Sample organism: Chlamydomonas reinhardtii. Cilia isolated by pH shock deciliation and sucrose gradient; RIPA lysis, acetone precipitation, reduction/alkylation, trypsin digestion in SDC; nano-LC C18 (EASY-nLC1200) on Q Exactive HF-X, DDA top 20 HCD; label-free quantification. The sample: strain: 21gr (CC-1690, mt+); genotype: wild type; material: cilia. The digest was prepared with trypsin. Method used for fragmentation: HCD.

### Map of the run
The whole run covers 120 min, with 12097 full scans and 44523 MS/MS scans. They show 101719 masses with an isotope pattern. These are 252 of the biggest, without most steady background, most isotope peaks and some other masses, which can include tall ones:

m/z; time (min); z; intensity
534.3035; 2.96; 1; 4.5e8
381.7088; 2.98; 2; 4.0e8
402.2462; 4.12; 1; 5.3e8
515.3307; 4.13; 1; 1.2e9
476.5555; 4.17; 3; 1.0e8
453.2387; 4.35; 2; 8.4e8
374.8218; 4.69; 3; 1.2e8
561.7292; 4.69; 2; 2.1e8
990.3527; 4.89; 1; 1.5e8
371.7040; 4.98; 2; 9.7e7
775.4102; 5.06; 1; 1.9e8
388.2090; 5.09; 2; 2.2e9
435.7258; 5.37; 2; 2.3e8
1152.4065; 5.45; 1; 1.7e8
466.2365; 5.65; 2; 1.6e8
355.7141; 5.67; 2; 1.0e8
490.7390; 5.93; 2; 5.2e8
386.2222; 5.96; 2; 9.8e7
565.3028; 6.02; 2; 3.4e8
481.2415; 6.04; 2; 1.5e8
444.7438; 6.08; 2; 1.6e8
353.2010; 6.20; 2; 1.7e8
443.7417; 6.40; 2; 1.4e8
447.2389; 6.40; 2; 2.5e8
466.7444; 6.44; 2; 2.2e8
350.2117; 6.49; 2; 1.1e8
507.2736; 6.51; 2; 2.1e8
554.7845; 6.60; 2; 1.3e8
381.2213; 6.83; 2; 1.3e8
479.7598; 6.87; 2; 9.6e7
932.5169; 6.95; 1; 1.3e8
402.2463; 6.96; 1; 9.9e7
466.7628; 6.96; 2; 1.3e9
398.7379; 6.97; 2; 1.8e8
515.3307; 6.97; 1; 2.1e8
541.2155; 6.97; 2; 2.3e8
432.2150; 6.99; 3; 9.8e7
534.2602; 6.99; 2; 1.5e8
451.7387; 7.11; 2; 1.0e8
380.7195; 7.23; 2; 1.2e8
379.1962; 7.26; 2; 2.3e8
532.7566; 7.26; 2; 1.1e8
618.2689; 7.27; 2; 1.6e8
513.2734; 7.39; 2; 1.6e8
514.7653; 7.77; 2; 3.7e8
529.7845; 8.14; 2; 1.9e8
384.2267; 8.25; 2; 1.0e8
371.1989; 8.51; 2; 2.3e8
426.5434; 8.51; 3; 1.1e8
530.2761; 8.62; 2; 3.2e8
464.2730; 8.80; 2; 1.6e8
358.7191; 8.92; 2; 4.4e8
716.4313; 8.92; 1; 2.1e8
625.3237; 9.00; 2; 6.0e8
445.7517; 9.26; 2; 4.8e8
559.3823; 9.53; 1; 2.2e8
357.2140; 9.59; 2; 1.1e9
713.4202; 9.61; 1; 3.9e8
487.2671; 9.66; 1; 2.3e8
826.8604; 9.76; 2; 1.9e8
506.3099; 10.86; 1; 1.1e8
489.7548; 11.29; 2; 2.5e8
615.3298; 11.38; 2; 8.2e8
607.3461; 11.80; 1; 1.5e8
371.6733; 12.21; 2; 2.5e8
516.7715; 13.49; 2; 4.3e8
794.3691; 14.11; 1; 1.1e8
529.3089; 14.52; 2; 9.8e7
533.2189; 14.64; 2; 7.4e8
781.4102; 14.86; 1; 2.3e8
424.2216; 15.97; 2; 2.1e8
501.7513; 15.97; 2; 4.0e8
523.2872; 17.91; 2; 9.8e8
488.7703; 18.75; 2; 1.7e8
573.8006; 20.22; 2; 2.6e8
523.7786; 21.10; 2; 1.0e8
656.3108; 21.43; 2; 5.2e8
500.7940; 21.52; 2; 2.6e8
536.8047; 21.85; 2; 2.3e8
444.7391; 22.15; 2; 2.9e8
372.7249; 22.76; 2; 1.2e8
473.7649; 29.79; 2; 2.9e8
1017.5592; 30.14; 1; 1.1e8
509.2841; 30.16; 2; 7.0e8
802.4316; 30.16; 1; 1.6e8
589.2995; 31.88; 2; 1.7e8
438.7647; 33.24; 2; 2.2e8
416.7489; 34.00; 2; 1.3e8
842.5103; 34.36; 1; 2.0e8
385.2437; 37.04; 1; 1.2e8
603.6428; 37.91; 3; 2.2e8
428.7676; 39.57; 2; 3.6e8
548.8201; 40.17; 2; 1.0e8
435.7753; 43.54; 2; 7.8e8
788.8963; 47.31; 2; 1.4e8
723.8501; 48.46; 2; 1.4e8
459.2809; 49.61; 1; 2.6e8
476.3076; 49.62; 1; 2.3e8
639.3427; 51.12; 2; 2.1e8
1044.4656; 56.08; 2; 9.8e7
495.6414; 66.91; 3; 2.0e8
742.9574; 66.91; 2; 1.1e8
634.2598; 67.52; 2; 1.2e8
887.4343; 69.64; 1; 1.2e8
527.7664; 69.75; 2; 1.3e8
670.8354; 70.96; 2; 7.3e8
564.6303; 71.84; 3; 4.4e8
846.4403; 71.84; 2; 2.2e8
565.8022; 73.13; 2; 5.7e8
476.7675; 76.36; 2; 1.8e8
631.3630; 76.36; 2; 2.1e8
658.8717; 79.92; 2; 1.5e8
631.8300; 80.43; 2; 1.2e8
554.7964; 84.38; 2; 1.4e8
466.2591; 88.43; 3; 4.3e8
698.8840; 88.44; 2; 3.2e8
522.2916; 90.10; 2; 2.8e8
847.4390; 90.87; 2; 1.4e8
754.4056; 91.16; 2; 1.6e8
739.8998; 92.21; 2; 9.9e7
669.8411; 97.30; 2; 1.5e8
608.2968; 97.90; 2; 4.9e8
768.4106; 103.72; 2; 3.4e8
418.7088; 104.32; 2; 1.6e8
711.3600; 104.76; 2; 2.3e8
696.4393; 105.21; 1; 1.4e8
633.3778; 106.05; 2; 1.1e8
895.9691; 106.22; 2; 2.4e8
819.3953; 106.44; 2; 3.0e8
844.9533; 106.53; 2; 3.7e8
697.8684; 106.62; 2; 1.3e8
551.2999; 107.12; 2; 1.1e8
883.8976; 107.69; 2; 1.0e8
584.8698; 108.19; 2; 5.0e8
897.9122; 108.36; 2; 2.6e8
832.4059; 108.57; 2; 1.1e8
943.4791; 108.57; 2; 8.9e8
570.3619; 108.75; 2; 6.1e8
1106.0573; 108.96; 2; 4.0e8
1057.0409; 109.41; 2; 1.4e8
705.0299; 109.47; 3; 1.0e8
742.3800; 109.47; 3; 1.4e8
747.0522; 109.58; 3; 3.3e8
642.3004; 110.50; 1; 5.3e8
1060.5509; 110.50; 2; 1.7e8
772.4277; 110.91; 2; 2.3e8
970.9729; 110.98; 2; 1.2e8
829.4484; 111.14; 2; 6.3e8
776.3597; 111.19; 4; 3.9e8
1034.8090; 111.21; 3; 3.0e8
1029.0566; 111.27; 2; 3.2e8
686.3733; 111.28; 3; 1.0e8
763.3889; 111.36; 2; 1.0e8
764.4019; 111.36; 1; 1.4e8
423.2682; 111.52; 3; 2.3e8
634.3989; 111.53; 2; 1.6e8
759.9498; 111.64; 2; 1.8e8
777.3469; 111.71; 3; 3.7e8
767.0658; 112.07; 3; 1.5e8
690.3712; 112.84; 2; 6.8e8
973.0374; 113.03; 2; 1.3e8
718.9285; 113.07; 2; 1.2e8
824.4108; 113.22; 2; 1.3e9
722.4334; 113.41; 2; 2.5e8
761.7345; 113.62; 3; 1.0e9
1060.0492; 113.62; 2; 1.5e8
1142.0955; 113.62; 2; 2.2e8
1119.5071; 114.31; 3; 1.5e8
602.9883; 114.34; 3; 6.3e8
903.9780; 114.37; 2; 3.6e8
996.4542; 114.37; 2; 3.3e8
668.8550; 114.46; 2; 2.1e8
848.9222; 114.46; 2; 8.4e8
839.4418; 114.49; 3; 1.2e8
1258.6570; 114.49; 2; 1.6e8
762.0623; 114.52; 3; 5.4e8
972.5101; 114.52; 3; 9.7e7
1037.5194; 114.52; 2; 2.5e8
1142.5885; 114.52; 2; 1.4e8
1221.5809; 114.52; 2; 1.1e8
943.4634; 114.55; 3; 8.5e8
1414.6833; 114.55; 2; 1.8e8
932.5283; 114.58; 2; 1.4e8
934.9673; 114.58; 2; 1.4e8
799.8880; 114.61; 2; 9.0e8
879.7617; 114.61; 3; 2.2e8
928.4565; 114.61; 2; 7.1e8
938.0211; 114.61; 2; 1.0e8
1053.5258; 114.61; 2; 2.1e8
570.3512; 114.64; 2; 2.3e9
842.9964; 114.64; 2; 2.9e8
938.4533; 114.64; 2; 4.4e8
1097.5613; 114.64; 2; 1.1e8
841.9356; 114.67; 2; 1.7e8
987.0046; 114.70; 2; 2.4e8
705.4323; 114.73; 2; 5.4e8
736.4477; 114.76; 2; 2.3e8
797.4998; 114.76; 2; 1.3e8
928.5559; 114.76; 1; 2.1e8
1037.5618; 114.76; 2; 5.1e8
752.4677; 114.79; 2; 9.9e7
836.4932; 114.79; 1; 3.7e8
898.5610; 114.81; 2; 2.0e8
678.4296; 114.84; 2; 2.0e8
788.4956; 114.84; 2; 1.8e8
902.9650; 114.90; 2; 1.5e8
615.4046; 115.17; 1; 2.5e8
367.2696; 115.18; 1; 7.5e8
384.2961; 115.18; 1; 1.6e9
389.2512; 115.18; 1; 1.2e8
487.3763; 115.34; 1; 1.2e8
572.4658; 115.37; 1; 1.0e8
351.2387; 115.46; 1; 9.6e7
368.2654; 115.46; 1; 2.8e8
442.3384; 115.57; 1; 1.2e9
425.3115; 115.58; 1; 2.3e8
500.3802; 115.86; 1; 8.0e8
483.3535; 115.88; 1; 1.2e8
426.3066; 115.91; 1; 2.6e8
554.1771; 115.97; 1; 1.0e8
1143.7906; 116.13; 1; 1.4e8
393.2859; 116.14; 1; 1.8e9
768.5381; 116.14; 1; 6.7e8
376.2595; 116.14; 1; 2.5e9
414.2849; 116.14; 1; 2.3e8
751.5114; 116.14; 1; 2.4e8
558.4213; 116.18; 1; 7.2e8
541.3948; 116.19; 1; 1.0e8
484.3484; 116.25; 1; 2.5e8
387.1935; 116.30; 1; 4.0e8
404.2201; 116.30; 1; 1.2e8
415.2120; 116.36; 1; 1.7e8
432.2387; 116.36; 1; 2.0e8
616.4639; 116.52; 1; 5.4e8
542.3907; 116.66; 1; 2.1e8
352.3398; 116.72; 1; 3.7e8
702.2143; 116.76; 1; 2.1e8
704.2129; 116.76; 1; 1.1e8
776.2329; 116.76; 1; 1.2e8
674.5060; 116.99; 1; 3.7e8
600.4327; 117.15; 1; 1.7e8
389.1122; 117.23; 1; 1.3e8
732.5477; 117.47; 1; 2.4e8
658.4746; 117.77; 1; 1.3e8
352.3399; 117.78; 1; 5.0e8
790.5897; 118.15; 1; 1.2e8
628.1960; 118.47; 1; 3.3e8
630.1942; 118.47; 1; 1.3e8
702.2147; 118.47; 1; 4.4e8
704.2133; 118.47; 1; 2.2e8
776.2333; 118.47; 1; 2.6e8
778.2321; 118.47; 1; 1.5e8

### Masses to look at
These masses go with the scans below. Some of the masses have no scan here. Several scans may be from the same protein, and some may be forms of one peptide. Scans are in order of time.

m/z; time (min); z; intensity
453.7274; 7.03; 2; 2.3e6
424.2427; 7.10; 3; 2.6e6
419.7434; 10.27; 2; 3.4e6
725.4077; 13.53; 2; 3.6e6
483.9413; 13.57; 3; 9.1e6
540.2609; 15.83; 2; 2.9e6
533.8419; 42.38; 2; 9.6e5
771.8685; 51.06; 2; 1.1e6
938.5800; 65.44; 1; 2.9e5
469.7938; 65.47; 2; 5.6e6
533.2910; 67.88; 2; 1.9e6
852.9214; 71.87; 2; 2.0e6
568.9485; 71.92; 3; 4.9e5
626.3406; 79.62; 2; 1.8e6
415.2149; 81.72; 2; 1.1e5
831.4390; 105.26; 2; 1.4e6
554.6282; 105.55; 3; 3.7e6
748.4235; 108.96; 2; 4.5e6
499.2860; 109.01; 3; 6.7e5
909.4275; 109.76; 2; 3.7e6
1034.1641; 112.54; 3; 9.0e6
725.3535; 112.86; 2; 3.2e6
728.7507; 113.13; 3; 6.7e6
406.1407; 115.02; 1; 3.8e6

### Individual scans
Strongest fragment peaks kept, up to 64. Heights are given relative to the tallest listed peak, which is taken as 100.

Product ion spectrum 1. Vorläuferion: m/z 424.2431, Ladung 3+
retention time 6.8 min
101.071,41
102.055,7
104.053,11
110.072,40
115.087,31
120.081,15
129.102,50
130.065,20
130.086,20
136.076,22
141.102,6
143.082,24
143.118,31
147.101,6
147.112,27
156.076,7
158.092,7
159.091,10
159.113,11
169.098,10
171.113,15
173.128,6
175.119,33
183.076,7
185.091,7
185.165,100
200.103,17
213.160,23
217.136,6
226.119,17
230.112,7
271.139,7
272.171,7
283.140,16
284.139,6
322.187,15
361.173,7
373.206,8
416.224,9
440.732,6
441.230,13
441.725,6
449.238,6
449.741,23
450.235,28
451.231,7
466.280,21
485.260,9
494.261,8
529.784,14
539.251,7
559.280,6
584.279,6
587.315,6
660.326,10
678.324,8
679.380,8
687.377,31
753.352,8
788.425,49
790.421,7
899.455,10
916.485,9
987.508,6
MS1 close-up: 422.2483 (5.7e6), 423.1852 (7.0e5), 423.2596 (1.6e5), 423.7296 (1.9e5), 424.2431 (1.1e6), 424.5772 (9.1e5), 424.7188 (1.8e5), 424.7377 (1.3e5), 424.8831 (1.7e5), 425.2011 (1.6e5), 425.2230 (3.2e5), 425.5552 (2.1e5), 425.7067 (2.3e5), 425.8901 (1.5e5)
Hits:
  LVAAQTGTRPEK (prob. 99%)
Labelled peaks: [(101.07, "imm(Q)"), (102.06, "imm(E)"), (129.10, "y1-H2O"), (130.09, "y1-NH3"), (147.11, "y1"), (185.17, "a2"), (213.16, "b2"), (271.14, "int(AAQ)"), (373.21, "y3"), (416.22, "int(TGTR)"), (449.74, "y8-H2O^2"), (450.24, "y8-NH3^2"), (485.26, "y9-H2O^2"), (494.26, "y9^2"), (529.78, "y10^2"), (687.38, "y6"), (788.43, "y7"), (899.46, "y8-NH3"), (916.49, "y8"), (987.51, "y9")]

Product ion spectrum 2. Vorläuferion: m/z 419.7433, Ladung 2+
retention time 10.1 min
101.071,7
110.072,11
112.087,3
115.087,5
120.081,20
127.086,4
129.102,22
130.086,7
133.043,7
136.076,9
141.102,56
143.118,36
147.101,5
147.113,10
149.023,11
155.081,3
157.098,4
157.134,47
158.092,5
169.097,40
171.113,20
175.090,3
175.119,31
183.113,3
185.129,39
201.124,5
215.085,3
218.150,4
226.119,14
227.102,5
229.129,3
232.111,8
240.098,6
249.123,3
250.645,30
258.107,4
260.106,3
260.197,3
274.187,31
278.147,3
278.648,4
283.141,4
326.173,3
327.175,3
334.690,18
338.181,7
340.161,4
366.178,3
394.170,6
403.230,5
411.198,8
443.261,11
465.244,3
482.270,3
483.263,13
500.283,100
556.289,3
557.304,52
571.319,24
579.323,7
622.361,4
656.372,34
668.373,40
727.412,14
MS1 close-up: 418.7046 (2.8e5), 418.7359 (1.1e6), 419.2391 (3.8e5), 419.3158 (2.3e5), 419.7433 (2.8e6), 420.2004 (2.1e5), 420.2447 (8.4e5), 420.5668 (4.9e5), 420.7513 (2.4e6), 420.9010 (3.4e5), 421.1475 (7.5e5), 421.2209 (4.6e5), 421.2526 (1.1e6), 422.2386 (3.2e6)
Hits:
  VAPAPEVR (prob. 99%)
Labelled peaks: [(112.09, "imm(R-NH3)"), (143.12, "a2"), (158.09, "y1-NH3"), (171.11, "b2"), (175.12, "y1"), (250.65, "y4^2"), (274.19, "y2"), (326.17, "y6-NH3^2"), (334.69, "y6^2"), (403.23, "y3"), (482.27, "y4-H2O"), (500.28, "y4"), (571.32, "y5"), (668.37, "y6")]

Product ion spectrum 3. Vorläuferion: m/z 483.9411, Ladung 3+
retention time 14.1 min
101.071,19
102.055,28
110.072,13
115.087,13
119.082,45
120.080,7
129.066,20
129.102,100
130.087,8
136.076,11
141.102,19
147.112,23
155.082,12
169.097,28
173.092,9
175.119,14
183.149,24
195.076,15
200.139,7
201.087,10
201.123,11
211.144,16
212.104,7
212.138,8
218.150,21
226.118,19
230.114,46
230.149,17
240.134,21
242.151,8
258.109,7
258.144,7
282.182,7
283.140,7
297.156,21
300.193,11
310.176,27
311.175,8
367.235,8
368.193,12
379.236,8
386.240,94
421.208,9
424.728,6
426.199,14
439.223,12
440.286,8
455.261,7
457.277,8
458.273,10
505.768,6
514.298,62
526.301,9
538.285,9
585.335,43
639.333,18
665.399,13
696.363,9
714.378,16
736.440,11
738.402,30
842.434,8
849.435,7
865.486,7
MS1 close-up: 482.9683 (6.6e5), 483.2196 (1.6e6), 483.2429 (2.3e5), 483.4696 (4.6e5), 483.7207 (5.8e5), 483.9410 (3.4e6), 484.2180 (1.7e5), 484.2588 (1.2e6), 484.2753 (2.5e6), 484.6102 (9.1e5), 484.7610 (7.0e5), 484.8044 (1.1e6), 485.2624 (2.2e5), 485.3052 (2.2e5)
Hits:
  TKPLPAGAEAGAPAAK (prob. 99%)
Labelled peaks: [(102.06, "imm(E)"), (129.10, "y1-H2O"), (130.09, "y1-NH3"), (147.11, "y1"), (200.14, "y2-H2O"), (201.12, "y2-NH3"), (212.14, "b2-H2O"), (218.15, "y2"), (226.12, "int(PAG)"), (230.15, "b2"), (240.13, "int(APA)"), (258.11, "int(GAE)"), (282.18, "int(LPA)"), (297.16, "int(PAGA)"), (310.18, "b3-NH3"), (379.24, "int(PLPA)"), (386.24, "y4"), (424.73, "b9-NH3^2"), (426.20, "int(PAGAE)"), (440.29, "b4"), (457.28, "y5"), (505.77, "y12^2"), (514.30, "y6"), (585.34, "y7"), (665.40, "b7"), (696.36, "y8-H2O"), (714.38, "y8"), (736.44, "b8"), (842.43, "y10"), (865.49, "b9")]

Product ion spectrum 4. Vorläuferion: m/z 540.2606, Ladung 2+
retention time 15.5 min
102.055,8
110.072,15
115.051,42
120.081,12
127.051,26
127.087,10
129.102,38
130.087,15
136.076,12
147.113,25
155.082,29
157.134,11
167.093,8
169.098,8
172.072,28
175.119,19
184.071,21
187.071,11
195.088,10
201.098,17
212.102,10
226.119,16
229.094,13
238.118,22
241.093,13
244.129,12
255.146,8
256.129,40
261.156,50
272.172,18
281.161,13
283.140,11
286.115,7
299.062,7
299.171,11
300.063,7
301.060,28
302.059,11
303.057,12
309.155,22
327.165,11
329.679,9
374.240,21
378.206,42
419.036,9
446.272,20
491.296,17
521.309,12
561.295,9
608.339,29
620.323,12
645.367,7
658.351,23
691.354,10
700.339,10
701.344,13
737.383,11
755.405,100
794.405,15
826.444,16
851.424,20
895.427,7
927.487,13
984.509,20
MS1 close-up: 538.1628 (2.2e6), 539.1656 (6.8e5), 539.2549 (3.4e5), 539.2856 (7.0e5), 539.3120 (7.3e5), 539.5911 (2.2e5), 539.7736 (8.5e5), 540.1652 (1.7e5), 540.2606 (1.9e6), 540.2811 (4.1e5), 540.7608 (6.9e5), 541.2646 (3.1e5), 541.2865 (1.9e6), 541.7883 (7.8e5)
Hits:
  GGGGGGESFLNK (prob. 99%)
Labelled peaks: [(102.06, "imm(E)"), (115.05, "b2"), (120.08, "imm(F)"), (129.10, "y1-H2O"), (130.09, "y1-NH3"), (147.11, "y1"), (172.07, "b3"), (201.10, "a4"), (229.09, "b4"), (244.13, "y2-NH3"), (261.16, "y2"), (286.12, "b5"), (374.24, "y3"), (521.31, "y4"), (608.34, "y5"), (737.38, "y6"), (794.41, "y7"), (851.42, "y8")]

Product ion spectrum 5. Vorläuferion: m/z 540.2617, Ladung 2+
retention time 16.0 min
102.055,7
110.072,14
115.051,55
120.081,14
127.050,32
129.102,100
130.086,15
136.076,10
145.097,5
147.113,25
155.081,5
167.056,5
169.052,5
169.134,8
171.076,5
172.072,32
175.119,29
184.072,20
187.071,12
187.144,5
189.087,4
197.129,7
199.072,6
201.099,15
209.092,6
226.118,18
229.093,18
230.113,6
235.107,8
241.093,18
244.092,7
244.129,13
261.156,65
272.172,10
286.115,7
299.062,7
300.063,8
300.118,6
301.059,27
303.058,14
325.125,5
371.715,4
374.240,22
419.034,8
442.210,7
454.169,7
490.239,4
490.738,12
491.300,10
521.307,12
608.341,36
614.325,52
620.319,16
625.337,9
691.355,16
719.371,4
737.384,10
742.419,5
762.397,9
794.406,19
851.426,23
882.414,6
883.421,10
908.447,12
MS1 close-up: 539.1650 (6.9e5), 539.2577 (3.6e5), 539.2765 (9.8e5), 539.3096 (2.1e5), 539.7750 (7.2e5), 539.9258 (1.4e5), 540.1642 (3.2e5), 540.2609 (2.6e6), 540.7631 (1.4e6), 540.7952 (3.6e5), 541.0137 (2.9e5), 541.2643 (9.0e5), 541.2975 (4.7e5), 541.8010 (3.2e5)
The same precursor as scan 4. Shared peaks include scan 4's y1, y2, y3, y4, y5, y6, y7 and y8.
Hits:
  GGGGGGESFLNK (prob. 99%)
Labelled peaks: [(102.06, "imm(E)"), (115.05, "b2"), (120.08, "imm(F)"), (129.10, "y1-H2O"), (130.09, "y1-NH3"), (147.11, "y1"), (172.07, "b3"), (201.10, "a4"), (229.09, "b4"), (244.09, "int(GGE)"), (244.13, "y2-NH3"), (261.16, "y2"), (286.12, "b5"), (325.13, "b6-H2O"), (374.24, "y3"), (454.17, "b7-H2O"), (521.31, "y4"), (608.34, "y5"), (719.37, "y6-H2O"), (737.38, "y6"), (794.41, "y7"), (851.43, "y8"), (908.45, "y9")]

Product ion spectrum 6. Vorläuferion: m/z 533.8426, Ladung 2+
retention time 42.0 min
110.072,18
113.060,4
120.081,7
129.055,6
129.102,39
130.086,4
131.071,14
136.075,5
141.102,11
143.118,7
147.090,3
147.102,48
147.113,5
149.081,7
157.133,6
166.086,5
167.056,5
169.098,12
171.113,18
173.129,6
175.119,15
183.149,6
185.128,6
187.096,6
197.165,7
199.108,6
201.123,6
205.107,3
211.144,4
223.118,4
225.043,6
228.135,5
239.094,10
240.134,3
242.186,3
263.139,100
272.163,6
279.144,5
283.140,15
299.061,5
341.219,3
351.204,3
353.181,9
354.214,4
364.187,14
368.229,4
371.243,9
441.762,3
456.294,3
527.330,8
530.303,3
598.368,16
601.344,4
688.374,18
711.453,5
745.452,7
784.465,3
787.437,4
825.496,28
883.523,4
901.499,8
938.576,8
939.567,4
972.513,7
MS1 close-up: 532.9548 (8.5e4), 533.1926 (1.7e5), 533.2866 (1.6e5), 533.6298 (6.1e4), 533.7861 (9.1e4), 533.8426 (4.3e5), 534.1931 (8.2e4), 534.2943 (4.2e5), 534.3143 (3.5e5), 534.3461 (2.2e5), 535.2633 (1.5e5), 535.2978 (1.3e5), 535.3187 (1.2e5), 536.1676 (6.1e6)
Hits:
  KINLAAAPIR (prob. 90%)
Labelled peaks: [(175.12, "y1"), (242.19, "b2"), (368.23, "y3-NH3"), (456.29, "y4"), (527.33, "y5"), (598.37, "y6"), (711.45, "y7"), (825.50, "y8"), (938.58, "y9")]

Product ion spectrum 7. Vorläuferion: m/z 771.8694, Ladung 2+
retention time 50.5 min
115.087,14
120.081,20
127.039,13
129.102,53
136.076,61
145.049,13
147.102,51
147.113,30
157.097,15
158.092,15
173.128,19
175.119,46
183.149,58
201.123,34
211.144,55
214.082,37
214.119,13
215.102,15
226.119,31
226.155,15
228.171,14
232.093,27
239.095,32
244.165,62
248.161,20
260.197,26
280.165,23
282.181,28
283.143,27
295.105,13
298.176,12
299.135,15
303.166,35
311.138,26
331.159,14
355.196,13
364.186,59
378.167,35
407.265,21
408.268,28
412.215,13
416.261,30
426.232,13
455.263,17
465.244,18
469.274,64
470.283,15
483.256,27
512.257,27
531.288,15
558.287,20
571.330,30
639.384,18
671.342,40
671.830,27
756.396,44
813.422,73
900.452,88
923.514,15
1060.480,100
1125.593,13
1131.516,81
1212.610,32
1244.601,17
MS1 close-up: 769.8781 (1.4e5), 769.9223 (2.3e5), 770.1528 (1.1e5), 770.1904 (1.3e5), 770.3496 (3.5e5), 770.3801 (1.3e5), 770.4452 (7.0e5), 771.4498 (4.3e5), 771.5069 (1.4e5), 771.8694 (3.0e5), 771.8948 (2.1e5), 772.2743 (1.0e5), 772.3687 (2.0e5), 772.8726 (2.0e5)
Hits:
  GGSPLAC(cam)SGPGADQLR (prob. 99%)
Labelled peaks: [(158.09, "y1-NH3"), (175.12, "y1"), (226.12, "int(PGA)"), (280.17, "int(SPL-H2O)"), (282.18, "int(PLA)"), (298.18, "int(SPL)"), (299.14, "b4"), (355.20, "int(GSPL)"), (412.22, "b5"), (416.26, "y3"), (455.26, "a6"), (465.24, "b6-H2O"), (483.26, "b6"), (531.29, "y4"), (756.40, "y7"), (813.42, "y8"), (900.45, "y9"), (1060.48, "y10"), (1131.52, "y11"), (1244.60, "y12")]

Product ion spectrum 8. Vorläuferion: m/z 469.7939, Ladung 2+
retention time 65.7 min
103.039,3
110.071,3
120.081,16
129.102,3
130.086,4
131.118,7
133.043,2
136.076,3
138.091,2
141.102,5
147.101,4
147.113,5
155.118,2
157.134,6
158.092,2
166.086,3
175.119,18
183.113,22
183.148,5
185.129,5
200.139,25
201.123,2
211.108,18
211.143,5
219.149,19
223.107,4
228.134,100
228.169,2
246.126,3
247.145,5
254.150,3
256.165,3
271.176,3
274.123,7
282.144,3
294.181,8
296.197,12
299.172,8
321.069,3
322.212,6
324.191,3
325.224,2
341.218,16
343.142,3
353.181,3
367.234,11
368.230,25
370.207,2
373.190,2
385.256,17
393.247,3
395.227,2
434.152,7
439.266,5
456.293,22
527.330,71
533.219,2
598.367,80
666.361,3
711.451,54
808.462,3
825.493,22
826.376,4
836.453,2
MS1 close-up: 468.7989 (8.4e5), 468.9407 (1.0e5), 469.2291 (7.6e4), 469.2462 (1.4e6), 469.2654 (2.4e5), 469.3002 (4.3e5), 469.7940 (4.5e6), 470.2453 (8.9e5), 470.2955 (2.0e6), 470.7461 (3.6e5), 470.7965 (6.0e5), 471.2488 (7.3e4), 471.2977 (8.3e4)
Relative to scan 6, this peptide measures about 128.10 Da lighter. The peaks in common include scan 6's y1, y4, y5, y6, y7 and y8.
Hits:
  INLAAAPIR (prob. 99%)
Labelled peaks: [(157.13, "int(LA-CO)"), (158.09, "y1-NH3"), (175.12, "y1"), (183.15, "int(PI-CO)"), (185.13, "int(LA)"), (200.14, "a2"), (211.11, "b2-NH3"), (211.14, "int(PI)"), (228.13, "b2"), (256.17, "int(LAA)"), (271.18, "y2-NH3"), (299.17, "int(NLA)"), (324.19, "b3-NH3"), (341.22, "b3"), (368.23, "y3-NH3"), (370.21, "int(NLAA)"), (385.26, "y3"), (395.23, "b4-NH3"), (439.27, "y4-NH3"), (456.29, "y4"), (527.33, "y5"), (598.37, "y6"), (711.45, "y7"), (808.46, "y8-NH3"), (825.49, "y8")]

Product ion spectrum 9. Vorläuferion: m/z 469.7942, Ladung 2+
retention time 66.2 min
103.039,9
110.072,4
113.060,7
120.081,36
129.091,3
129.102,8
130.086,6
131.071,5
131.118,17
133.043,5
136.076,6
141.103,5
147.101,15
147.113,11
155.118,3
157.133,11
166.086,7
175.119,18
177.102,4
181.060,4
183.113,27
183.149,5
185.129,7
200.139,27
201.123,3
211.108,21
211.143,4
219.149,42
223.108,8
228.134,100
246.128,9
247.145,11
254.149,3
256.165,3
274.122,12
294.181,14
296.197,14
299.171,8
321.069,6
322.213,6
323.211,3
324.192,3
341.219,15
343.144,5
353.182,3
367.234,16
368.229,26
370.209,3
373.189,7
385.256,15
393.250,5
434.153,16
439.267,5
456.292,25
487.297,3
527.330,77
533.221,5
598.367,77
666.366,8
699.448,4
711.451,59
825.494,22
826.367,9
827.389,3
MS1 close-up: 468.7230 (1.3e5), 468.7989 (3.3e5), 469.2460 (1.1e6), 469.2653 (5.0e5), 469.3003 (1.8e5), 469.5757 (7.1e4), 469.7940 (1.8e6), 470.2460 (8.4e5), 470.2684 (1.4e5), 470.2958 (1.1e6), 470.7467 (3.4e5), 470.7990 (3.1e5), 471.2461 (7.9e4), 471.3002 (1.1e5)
The same precursor as scan 8. Shared peaks include that scan's b3, y1, y3, y4, y5, y6, y7 and y8.
Hits:
  INLAAAPIR (prob. 99%)
Labelled peaks: [(157.13, "int(LA-CO)"), (175.12, "y1"), (183.15, "int(PI-CO)"), (185.13, "int(LA)"), (200.14, "a2"), (211.11, "b2-NH3"), (211.14, "int(PI)"), (228.13, "b2"), (256.17, "int(LAA)"), (299.17, "int(NLA)"), (323.21, "b3-H2O"), (324.19, "b3-NH3"), (341.22, "b3"), (368.23, "y3-NH3"), (370.21, "int(NLAA)"), (385.26, "y3"), (439.27, "y4-NH3"), (456.29, "y4"), (527.33, "y5"), (598.37, "y6"), (711.45, "y7"), (825.49, "y8")]

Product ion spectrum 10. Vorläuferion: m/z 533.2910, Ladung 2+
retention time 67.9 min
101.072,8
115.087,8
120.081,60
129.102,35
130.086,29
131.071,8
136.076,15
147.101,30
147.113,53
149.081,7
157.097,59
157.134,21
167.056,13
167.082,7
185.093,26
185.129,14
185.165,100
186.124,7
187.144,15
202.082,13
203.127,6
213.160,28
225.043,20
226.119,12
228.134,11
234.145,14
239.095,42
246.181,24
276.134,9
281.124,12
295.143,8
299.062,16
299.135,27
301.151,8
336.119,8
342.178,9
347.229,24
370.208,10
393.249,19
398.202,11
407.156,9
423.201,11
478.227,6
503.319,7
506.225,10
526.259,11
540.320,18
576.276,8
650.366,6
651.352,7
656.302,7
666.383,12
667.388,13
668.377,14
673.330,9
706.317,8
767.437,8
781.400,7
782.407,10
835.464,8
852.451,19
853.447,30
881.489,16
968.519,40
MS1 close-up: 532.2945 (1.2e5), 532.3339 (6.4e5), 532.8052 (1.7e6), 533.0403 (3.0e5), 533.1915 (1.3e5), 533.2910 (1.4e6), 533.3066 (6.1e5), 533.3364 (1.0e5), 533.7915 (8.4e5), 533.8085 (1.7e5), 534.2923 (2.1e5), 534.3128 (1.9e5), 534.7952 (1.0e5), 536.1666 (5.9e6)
Hits:
  PSNVQFFVK (prob. 99%)
Labelled peaks: [(101.07, "imm(Q)"), (120.08, "imm(F)"), (129.10, "y1-H2O"), (130.09, "y1-NH3"), (147.11, "y1"), (157.10, "a2"), (167.08, "b2-H2O"), (185.09, "b2"), (202.08, "int(SN)"), (228.13, "int(VQ)"), (246.18, "y2"), (276.13, "int(QF)"), (281.12, "b3-H2O"), (295.14, "int(FF)"), (299.14, "b3"), (301.15, "int(SNV)"), (342.18, "int(NVQ)"), (370.21, "a4"), (393.25, "y3"), (398.20, "b4"), (423.20, "int(QFF)"), (526.26, "b5"), (540.32, "y4"), (651.35, "y5-NH3"), (656.30, "b6-NH3"), (668.38, "y5"), (673.33, "b6"), (767.44, "y6"), (881.49, "y7"), (968.52, "y8")]

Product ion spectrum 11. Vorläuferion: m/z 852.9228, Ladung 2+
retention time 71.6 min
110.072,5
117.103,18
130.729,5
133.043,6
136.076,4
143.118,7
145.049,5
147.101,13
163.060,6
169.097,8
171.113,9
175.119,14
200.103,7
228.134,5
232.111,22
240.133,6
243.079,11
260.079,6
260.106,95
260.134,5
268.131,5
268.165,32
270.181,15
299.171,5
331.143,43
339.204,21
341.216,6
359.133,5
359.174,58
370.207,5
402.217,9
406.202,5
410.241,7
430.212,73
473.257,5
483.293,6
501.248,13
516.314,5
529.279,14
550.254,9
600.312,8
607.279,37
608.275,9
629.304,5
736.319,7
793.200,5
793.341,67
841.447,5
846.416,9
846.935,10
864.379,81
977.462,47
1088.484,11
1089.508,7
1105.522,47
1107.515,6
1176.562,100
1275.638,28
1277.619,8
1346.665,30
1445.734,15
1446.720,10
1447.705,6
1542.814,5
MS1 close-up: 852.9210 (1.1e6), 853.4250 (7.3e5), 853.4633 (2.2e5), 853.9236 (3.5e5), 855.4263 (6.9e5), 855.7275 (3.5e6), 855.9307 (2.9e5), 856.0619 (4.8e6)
Hits:
  VC(cam)VAVAQLAGEGGSGSSR (prob. 99%)
Labelled peaks: [(133.04, "imm(C(cam))"), (143.12, "int(VA-CO)"), (171.11, "int(VA)"), (175.12, "y1"), (200.10, "int(AQ)"), (232.11, "a2"), (260.11, "b2"), (270.18, "int(VAV)"), (299.17, "int(VAQ)"), (331.14, "int(C(cam)VA)"), (341.22, "int(VAVA)"), (359.17, "b3"), (370.21, "int(AVAQ)"), (402.22, "a4"), (406.20, "y4"), (430.21, "b4"), (529.28, "b5"), (550.25, "y6"), (600.31, "b6"), (607.28, "y7"), (736.32, "y8"), (793.34, "y9"), (864.38, "y10"), (977.46, "y11"), (1105.52, "y12"), (1176.56, "y13"), (1275.64, "y14"), (1346.67, "y15"), (1445.73, "y16")]

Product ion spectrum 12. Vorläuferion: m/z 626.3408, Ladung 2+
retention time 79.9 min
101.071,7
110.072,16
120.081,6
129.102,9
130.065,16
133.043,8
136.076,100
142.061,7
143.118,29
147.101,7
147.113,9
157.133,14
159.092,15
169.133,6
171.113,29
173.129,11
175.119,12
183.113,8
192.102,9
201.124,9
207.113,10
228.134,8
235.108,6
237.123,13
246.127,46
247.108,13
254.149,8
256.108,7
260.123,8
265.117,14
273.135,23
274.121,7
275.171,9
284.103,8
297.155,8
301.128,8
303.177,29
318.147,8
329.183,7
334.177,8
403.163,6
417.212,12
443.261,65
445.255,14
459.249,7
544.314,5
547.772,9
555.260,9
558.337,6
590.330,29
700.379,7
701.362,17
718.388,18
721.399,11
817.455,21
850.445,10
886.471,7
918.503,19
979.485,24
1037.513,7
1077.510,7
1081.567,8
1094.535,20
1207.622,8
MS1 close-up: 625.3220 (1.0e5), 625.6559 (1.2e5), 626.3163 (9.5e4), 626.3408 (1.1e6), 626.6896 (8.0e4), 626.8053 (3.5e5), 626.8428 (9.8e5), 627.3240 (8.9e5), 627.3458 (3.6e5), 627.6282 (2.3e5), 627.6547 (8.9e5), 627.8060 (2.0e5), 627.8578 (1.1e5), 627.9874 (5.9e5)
Hits:
  VAYTVQFPAGAK (prob. 99%)
Labelled peaks: [(101.07, "imm(Q)"), (120.08, "imm(F)"), (129.10, "y1-H2O"), (136.08, "imm(Y)"), (143.12, "a2"), (147.11, "y1"), (171.11, "b2"), (201.12, "y2-NH3"), (207.11, "int(AY-CO)"), (228.13, "int(VQ)"), (235.11, "int(AY)"), (237.12, "int(YT-CO)"), (247.11, "int(YT-H2O)"), (265.12, "int(YT)"), (275.17, "y3"), (297.16, "int(PAGA)"), (329.18, "y4-NH3"), (334.18, "b3"), (417.21, "b4-H2O"), (443.26, "y5"), (590.33, "y6"), (701.36, "y7-NH3"), (718.39, "y7"), (817.46, "y8"), (918.50, "y9"), (1081.57, "y10")]
Probable second peptide in the scan: C(cam)LEEYLQAAR (2+, m/z 626.80): y1 175.12, b2 274.12, b3 403.16, y4 445.26, y5 558.34, y6 721.40, y7 850.45, y8 979.49

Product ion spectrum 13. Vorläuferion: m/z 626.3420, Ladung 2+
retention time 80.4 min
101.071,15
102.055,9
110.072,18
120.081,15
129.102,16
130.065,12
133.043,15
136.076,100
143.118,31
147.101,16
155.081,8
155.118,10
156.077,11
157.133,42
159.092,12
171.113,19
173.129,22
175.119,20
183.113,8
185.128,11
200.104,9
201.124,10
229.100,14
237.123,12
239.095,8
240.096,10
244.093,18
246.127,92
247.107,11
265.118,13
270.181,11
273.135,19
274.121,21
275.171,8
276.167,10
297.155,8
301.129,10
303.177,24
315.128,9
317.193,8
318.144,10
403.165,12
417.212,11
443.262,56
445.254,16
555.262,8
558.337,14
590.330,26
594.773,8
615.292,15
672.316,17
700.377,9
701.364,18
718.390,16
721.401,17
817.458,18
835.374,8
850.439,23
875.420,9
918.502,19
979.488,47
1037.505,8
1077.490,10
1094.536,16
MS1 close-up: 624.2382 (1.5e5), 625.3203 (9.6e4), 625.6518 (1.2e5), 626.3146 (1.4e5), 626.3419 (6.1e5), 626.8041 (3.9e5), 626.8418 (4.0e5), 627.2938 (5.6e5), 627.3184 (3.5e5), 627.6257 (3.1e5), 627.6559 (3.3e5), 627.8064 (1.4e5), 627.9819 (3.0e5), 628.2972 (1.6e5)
The same precursor as scan 12. Recurring here: scan 12's b2, y3, y5, y6, y7, y8 and y9.
Hits:
  VAYTVQFPAGAK (prob. 99%)
Labelled peaks: [(101.07, "imm(Q)"), (120.08, "imm(F)"), (129.10, "y1-H2O"), (136.08, "imm(Y)"), (143.12, "a2"), (171.11, "b2"), (200.10, "int(AGA)"), (201.12, "y2-NH3"), (275.17, "y3"), (297.16, "int(PAGA)"), (417.21, "b4-H2O"), (443.26, "y5"), (590.33, "y6"), (701.36, "y7-NH3"), (718.39, "y7"), (817.46, "y8"), (918.50, "y9")]
Probable second peptide in the scan: C(cam)LEEYLQAAR (2+, m/z 626.80): y1 175.12, b2 274.12, y3 317.19, b3 403.17, y4 445.25, y5 558.34, y6 721.40, y7 850.44, y8 979.49

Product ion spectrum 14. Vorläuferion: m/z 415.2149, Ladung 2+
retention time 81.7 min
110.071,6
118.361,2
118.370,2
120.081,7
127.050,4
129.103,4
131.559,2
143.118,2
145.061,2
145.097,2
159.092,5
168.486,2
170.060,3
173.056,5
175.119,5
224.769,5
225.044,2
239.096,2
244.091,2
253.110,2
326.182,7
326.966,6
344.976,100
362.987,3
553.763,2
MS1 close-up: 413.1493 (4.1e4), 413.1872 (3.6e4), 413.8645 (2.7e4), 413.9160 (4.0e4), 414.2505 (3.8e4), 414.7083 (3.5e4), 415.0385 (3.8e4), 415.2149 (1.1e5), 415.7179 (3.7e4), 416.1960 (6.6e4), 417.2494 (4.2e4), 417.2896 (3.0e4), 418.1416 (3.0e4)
Hits: unassigned

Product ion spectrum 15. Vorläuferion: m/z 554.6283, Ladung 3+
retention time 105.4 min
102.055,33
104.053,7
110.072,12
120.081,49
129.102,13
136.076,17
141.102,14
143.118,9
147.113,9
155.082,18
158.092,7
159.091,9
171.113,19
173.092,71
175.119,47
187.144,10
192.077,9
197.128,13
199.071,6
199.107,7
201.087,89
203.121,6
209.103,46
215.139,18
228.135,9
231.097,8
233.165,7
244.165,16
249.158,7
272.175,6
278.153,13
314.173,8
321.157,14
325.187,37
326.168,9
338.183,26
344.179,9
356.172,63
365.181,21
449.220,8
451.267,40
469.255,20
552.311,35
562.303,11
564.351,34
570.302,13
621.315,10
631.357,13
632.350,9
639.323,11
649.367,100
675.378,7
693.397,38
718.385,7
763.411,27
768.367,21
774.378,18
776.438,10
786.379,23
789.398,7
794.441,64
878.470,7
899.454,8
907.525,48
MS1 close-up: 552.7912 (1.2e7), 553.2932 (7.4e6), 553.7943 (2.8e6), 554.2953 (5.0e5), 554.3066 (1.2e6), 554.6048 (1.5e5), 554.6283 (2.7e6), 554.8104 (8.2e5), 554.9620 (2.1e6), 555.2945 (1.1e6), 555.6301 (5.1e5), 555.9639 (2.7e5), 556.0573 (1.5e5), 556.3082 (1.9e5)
Hits:
  AHFITSELNPTLYR (prob. 99%)
Labelled peaks: [(102.06, "imm(E)"), (110.07, "imm(H)"), (120.08, "imm(F)"), (136.08, "imm(Y)"), (158.09, "y1-NH3"), (171.11, "int(PT-CO)"), (175.12, "y1"), (187.14, "int(IT-CO)"), (197.13, "int(IT-H2O)"), (199.11, "int(PT)"), (209.10, "b2"), (215.14, "int(IT)"), (228.14, "int(LN)"), (321.16, "y2-NH3"), (325.19, "y5^2"), (338.18, "y2"), (356.17, "b3"), (451.27, "y3"), (469.26, "b4"), (552.31, "y4"), (570.30, "b5"), (631.36, "y5-H2O"), (639.32, "b6-H2O"), (649.37, "y5"), (718.39, "y12-H2O^2"), (763.41, "y6"), (768.37, "b7-H2O"), (786.38, "b7"), (899.45, "b8")]

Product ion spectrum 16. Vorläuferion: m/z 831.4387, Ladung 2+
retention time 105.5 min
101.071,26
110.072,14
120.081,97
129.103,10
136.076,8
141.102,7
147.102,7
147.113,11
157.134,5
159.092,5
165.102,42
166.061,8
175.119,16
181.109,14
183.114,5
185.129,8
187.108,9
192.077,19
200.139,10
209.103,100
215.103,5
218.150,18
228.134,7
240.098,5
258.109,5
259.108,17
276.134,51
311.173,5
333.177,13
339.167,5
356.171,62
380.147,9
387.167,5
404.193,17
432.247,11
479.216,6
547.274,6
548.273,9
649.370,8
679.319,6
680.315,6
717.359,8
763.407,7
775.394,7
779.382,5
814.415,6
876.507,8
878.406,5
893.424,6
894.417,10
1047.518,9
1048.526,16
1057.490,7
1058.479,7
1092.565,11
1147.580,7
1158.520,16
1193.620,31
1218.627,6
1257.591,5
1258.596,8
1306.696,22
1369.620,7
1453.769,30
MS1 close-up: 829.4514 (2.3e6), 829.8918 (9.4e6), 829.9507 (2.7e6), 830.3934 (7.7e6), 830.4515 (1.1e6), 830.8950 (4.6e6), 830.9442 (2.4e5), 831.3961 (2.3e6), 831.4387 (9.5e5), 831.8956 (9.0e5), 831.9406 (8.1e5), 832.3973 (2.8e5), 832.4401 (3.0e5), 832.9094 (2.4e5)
The same neutral mass as scan 15, at another charge and at about the same time. The peaks in common include that scan's b2, b3, y1, y5 and y6.
Hits:
  AHFITSELNPTLYR (prob. 99%)
Labelled peaks: [(110.07, "imm(H)"), (120.08, "imm(F)"), (136.08, "imm(Y)"), (175.12, "y1"), (181.11, "a2"), (200.14, "int(LN-CO)"), (209.10, "b2"), (228.13, "int(LN)"), (356.17, "b3"), (547.27, "b10-NH3^2"), (649.37, "y5"), (763.41, "y6"), (876.51, "y7"), (1092.57, "y9"), (1193.62, "y10"), (1306.70, "y11"), (1453.77, "y12")]

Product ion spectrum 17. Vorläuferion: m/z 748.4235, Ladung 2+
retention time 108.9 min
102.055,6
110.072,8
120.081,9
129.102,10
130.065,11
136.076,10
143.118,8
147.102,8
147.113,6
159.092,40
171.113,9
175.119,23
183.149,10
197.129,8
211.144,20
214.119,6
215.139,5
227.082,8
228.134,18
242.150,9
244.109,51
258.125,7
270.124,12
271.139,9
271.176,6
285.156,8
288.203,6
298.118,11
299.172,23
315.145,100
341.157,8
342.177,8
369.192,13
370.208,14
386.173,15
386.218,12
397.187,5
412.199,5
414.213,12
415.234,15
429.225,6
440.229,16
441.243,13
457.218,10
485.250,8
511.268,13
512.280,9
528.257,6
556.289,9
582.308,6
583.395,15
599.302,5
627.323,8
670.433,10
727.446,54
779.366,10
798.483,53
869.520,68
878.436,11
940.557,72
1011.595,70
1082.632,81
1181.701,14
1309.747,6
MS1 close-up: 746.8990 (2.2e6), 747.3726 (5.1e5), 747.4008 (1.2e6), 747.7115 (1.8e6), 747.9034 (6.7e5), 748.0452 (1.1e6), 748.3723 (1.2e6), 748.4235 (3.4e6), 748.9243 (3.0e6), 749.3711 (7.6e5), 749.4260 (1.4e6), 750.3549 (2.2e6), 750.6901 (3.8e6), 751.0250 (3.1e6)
Hits:
  WGAVAAAAAGSPVVLR (prob. 99%)
Labelled peaks: [(143.12, "int(AV-CO)"), (159.09, "imm(W)"), (171.11, "int(AV)"), (175.12, "y1"), (197.13, "int(PV)"), (214.12, "int(AAA)"), (228.13, "int(GAV)"), (242.15, "int(AVA)"), (244.11, "b2"), (271.14, "int(AAAG)"), (271.18, "y2-NH3"), (285.16, "int(AAAA)"), (288.20, "y2"), (299.17, "int(GAVA)"), (315.15, "b3"), (386.22, "a4"), (414.21, "b4"), (485.25, "b5"), (556.29, "b6"), (583.40, "y5"), (627.32, "b7"), (727.45, "y7"), (798.48, "y8"), (869.52, "y9"), (940.56, "y10"), (1011.60, "y11"), (1082.63, "y12"), (1181.70, "y13")]

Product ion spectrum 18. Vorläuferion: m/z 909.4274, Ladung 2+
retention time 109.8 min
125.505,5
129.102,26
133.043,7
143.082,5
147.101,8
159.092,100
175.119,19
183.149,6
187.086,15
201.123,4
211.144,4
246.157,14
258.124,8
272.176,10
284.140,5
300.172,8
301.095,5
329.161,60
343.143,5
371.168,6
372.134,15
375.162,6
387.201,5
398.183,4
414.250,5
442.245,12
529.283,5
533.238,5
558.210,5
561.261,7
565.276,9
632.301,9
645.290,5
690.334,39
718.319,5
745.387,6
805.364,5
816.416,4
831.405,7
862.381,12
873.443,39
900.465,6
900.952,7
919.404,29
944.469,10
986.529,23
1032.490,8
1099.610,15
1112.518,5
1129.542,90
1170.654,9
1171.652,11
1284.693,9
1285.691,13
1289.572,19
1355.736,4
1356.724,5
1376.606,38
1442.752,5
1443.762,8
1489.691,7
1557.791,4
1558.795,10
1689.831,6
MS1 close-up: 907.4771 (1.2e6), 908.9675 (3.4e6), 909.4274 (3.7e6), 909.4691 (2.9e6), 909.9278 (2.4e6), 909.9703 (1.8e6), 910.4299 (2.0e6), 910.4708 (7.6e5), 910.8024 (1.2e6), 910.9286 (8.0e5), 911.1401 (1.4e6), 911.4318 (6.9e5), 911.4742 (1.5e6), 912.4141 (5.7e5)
Hits:
  AAWLSC(cam)PLGGDGGGAC(cam)LR (prob. 99%)
Labelled peaks: [(133.04, "imm(C(cam))"), (143.08, "b2"), (159.09, "imm(W)"), (175.12, "y1"), (183.15, "int(PL-CO)"), (201.12, "int(LS)"), (211.14, "int(PL)"), (258.12, "int(AW)"), (272.18, "int(WL-CO)"), (300.17, "int(WL)"), (329.16, "b3"), (387.20, "int(WLS)"), (414.25, "a4"), (442.25, "b4"), (565.28, "y12^2"), (645.29, "y13^2"), (690.33, "y7"), (805.36, "y8"), (862.38, "y9"), (919.40, "y10"), (1032.49, "y11"), (1112.52, "y12-NH3"), (1129.54, "y12"), (1289.57, "y13"), (1376.61, "y14"), (1489.69, "y15")]
Probable second peptide in the scan: KMDSANALIGALAGEEAR (2+, m/z 908.97): y2 246.16, b5 533.24, y5 561.26, y6 632.30, b7 718.32, y7 745.39, y8 816.42, b8 831.41, y9 873.44, y10 986.53, y11 1099.61, y12 1170.65, y13 1284.69, y14 1355.74, y15 1442.75, y16 1557.79

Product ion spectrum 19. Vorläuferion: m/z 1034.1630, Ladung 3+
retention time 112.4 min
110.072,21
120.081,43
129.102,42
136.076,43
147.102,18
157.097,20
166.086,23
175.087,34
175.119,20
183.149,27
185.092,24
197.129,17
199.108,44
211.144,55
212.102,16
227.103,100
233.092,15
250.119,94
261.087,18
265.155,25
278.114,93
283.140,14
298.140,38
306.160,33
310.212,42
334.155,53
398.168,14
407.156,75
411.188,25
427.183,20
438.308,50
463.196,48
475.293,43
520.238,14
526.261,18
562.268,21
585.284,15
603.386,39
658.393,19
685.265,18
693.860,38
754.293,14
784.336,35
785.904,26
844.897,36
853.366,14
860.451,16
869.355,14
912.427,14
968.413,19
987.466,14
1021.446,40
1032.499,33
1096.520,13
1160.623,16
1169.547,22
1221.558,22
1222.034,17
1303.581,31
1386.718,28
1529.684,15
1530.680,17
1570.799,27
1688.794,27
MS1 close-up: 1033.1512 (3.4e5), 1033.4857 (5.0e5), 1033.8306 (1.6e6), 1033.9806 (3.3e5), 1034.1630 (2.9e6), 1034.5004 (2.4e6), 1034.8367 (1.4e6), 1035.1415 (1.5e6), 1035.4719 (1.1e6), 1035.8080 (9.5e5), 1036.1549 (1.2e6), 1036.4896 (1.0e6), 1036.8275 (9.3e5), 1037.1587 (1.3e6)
Hits: unknown
Some peaks fit a peptide that may have been co-isolated: FWEVVSDEHGIDPTGTYHGDSDLQLER (3+, m/z 1034.81): y1 175.12, b2 334.16, b3 463.20, b4 562.27, y5 658.39, y7 860.45, y9 1032.50, y10 1169.55, y15 1688.79

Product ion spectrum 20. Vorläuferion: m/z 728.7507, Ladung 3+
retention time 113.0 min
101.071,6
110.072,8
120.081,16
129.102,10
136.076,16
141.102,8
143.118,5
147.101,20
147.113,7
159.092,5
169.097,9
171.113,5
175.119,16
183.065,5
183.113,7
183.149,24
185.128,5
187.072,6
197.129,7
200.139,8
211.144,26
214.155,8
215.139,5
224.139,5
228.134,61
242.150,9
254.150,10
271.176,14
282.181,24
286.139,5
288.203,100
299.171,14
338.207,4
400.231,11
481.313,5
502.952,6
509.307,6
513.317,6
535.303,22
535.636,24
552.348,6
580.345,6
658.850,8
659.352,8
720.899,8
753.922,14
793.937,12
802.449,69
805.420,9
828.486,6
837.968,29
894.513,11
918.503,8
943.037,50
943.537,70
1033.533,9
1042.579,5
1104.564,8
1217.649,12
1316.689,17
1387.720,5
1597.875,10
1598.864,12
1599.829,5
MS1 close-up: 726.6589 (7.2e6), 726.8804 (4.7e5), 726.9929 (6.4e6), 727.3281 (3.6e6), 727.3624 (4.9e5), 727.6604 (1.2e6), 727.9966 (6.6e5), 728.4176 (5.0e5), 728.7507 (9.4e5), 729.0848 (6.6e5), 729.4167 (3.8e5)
Hits:
  GGLAPLAPPAGGSLRPTPLGDLR as its M+1 isotope (prob. 90%)
Labelled peaks: [(141.10, "int(AP-CO)"), (143.12, "int(GL-CO)"), (169.10, "int(AP)"), (171.11, "int(GL)"), (175.12, "y1"), (183.15, "int(PL-CO)"), (185.13, "int(LA)"), (200.14, "a3"), (211.14, "int(PL)"), (228.13, "b3"), (242.15, "int(GLA)"), (271.18, "y2-NH3"), (282.18, "int(LAP)"), (286.14, "int(LGD)"), (288.20, "y2"), (299.17, "b4"), (481.31, "a6"), (509.31, "b6"), (552.35, "a7"), (580.35, "b7"), (753.92, "y15^2"), (793.94, "y16-NH3^2"), (802.45, "y16^2"), (837.97, "y17^2"), (894.51, "y18^2"), (943.04, "y19^2"), (943.54, "y19^2 isotope")]

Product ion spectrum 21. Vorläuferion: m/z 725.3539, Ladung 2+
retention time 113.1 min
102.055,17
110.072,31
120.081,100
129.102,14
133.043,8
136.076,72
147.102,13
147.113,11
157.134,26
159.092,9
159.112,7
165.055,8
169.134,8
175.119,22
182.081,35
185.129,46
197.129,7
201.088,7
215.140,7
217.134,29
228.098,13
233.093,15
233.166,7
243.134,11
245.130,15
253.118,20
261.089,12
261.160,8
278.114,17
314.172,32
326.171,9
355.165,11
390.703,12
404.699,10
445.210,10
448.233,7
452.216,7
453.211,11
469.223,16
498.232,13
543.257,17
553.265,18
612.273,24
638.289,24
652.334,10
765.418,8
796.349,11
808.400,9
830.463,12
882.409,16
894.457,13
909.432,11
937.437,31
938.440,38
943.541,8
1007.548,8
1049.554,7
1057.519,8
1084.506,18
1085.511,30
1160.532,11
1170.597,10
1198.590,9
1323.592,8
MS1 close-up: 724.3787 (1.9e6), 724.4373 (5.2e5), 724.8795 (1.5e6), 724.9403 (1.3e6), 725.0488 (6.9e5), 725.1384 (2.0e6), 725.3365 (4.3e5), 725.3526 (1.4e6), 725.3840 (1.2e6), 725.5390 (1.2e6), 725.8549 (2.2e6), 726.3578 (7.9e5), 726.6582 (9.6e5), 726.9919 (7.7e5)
Hits:
  ERPDNPVEFLAY (prob. 98%)
Labelled peaks: [(102.06, "a1"), (120.08, "imm(F)"), (136.08, "imm(Y)"), (182.08, "y1"), (253.12, "y2"), (326.17, "int(PVE)"), (355.17, "b6^2"), (404.70, "b7^2"), (469.22, "b8^2"), (498.23, "b4"), (612.27, "b5"), (808.40, "b7"), (937.44, "b8"), (1084.51, "b9")]

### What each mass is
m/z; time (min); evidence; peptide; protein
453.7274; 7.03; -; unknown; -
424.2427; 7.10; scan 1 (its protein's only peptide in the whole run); LVAAQTGTRPEK; Ubiquitin-like domain-containing protein (A8J6M2) (rests on one peptide)
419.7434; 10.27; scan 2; VAPAPEVR; SRCR domain-containing protein (A0A2K3DT68)
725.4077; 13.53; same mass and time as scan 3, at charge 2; TKPLPAGAEAGAPAAK; Protein dpy-30 homolog (A8J1X7)
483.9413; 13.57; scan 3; TKPLPAGAEAGAPAAK; Protein dpy-30 homolog (A8J1X7)
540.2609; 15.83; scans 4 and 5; GGGGGGESFLNK; SRCR domain-containing protein (A0A2K3DT68)
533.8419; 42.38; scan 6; KINLAAAPIR; Protein dpy-30 homolog (A8J1X7)
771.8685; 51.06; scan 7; GGSPLAC(cam)SGPGADQLR; SRCR domain-containing protein (A0A2K3DT68)
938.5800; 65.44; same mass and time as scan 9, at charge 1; INLAAAPIR; Protein dpy-30 homolog (A8J1X7)
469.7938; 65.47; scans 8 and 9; INLAAAPIR; Protein dpy-30 homolog (A8J1X7)
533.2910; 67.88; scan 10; PSNVQFFVK; SRCR domain-containing protein (A0A2K3DT68)
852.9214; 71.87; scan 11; VC(cam)VAVAQLAGEGGSGSSR; SRCR domain-containing protein (A0A2K3DT68)
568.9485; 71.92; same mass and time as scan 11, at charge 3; VC(cam)VAVAQLAGEGGSGSSR; SRCR domain-containing protein (A0A2K3DT68)
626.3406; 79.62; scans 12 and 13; VAYTVQFPAGAK; SRCR domain-containing protein (A0A2K3DT68)
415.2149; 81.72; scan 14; unknown; -
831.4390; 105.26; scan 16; AHFITSELNPTLYR; SRCR domain-containing protein (A0A2K3DT68)
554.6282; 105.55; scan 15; AHFITSELNPTLYR; SRCR domain-containing protein (A0A2K3DT68)
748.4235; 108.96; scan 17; WGAVAAAAAGSPVVLR; SRCR domain-containing protein (A0A2K3DT68)
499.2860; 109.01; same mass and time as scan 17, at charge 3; WGAVAAAAAGSPVVLR; SRCR domain-containing protein (A0A2K3DT68)
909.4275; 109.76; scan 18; AAWLSC(cam)PLGGDGGGAC(cam)LR; SRCR domain-containing protein (A0A2K3DT68)
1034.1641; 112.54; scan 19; unknown; -
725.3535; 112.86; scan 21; ERPDNPVEFLAY; Protein dpy-30 homolog (A8J1X7)
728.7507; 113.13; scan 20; GGLAPLAPPAGGSLRPTPLGDLR as its M+1 isotope; SRCR domain-containing protein (A0A2K3DT68)
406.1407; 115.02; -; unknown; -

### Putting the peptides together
- Scans 2, 4, 5, 7, 10, 11, 12, 13, 15, 16, 17, 18 and 20: 10 peptides of SRCR domain-containing protein (CHLRE_05g240700v5, A0A2K3DT68). These scans cover residues 567-575, 593-610, 809-822, 1157-1172, 1354-1381, 1448-1477, 1561-1568 and 1689-1711 of its 1803 residues.
- Scans 3, 6, 8, 9 and 21: 4 peptides of Protein dpy-30 homolog (CHLRE_06g279100v5, A8J1X7). These scans cover residues 41-50, 71-82 and 93-108 of its 110 residues.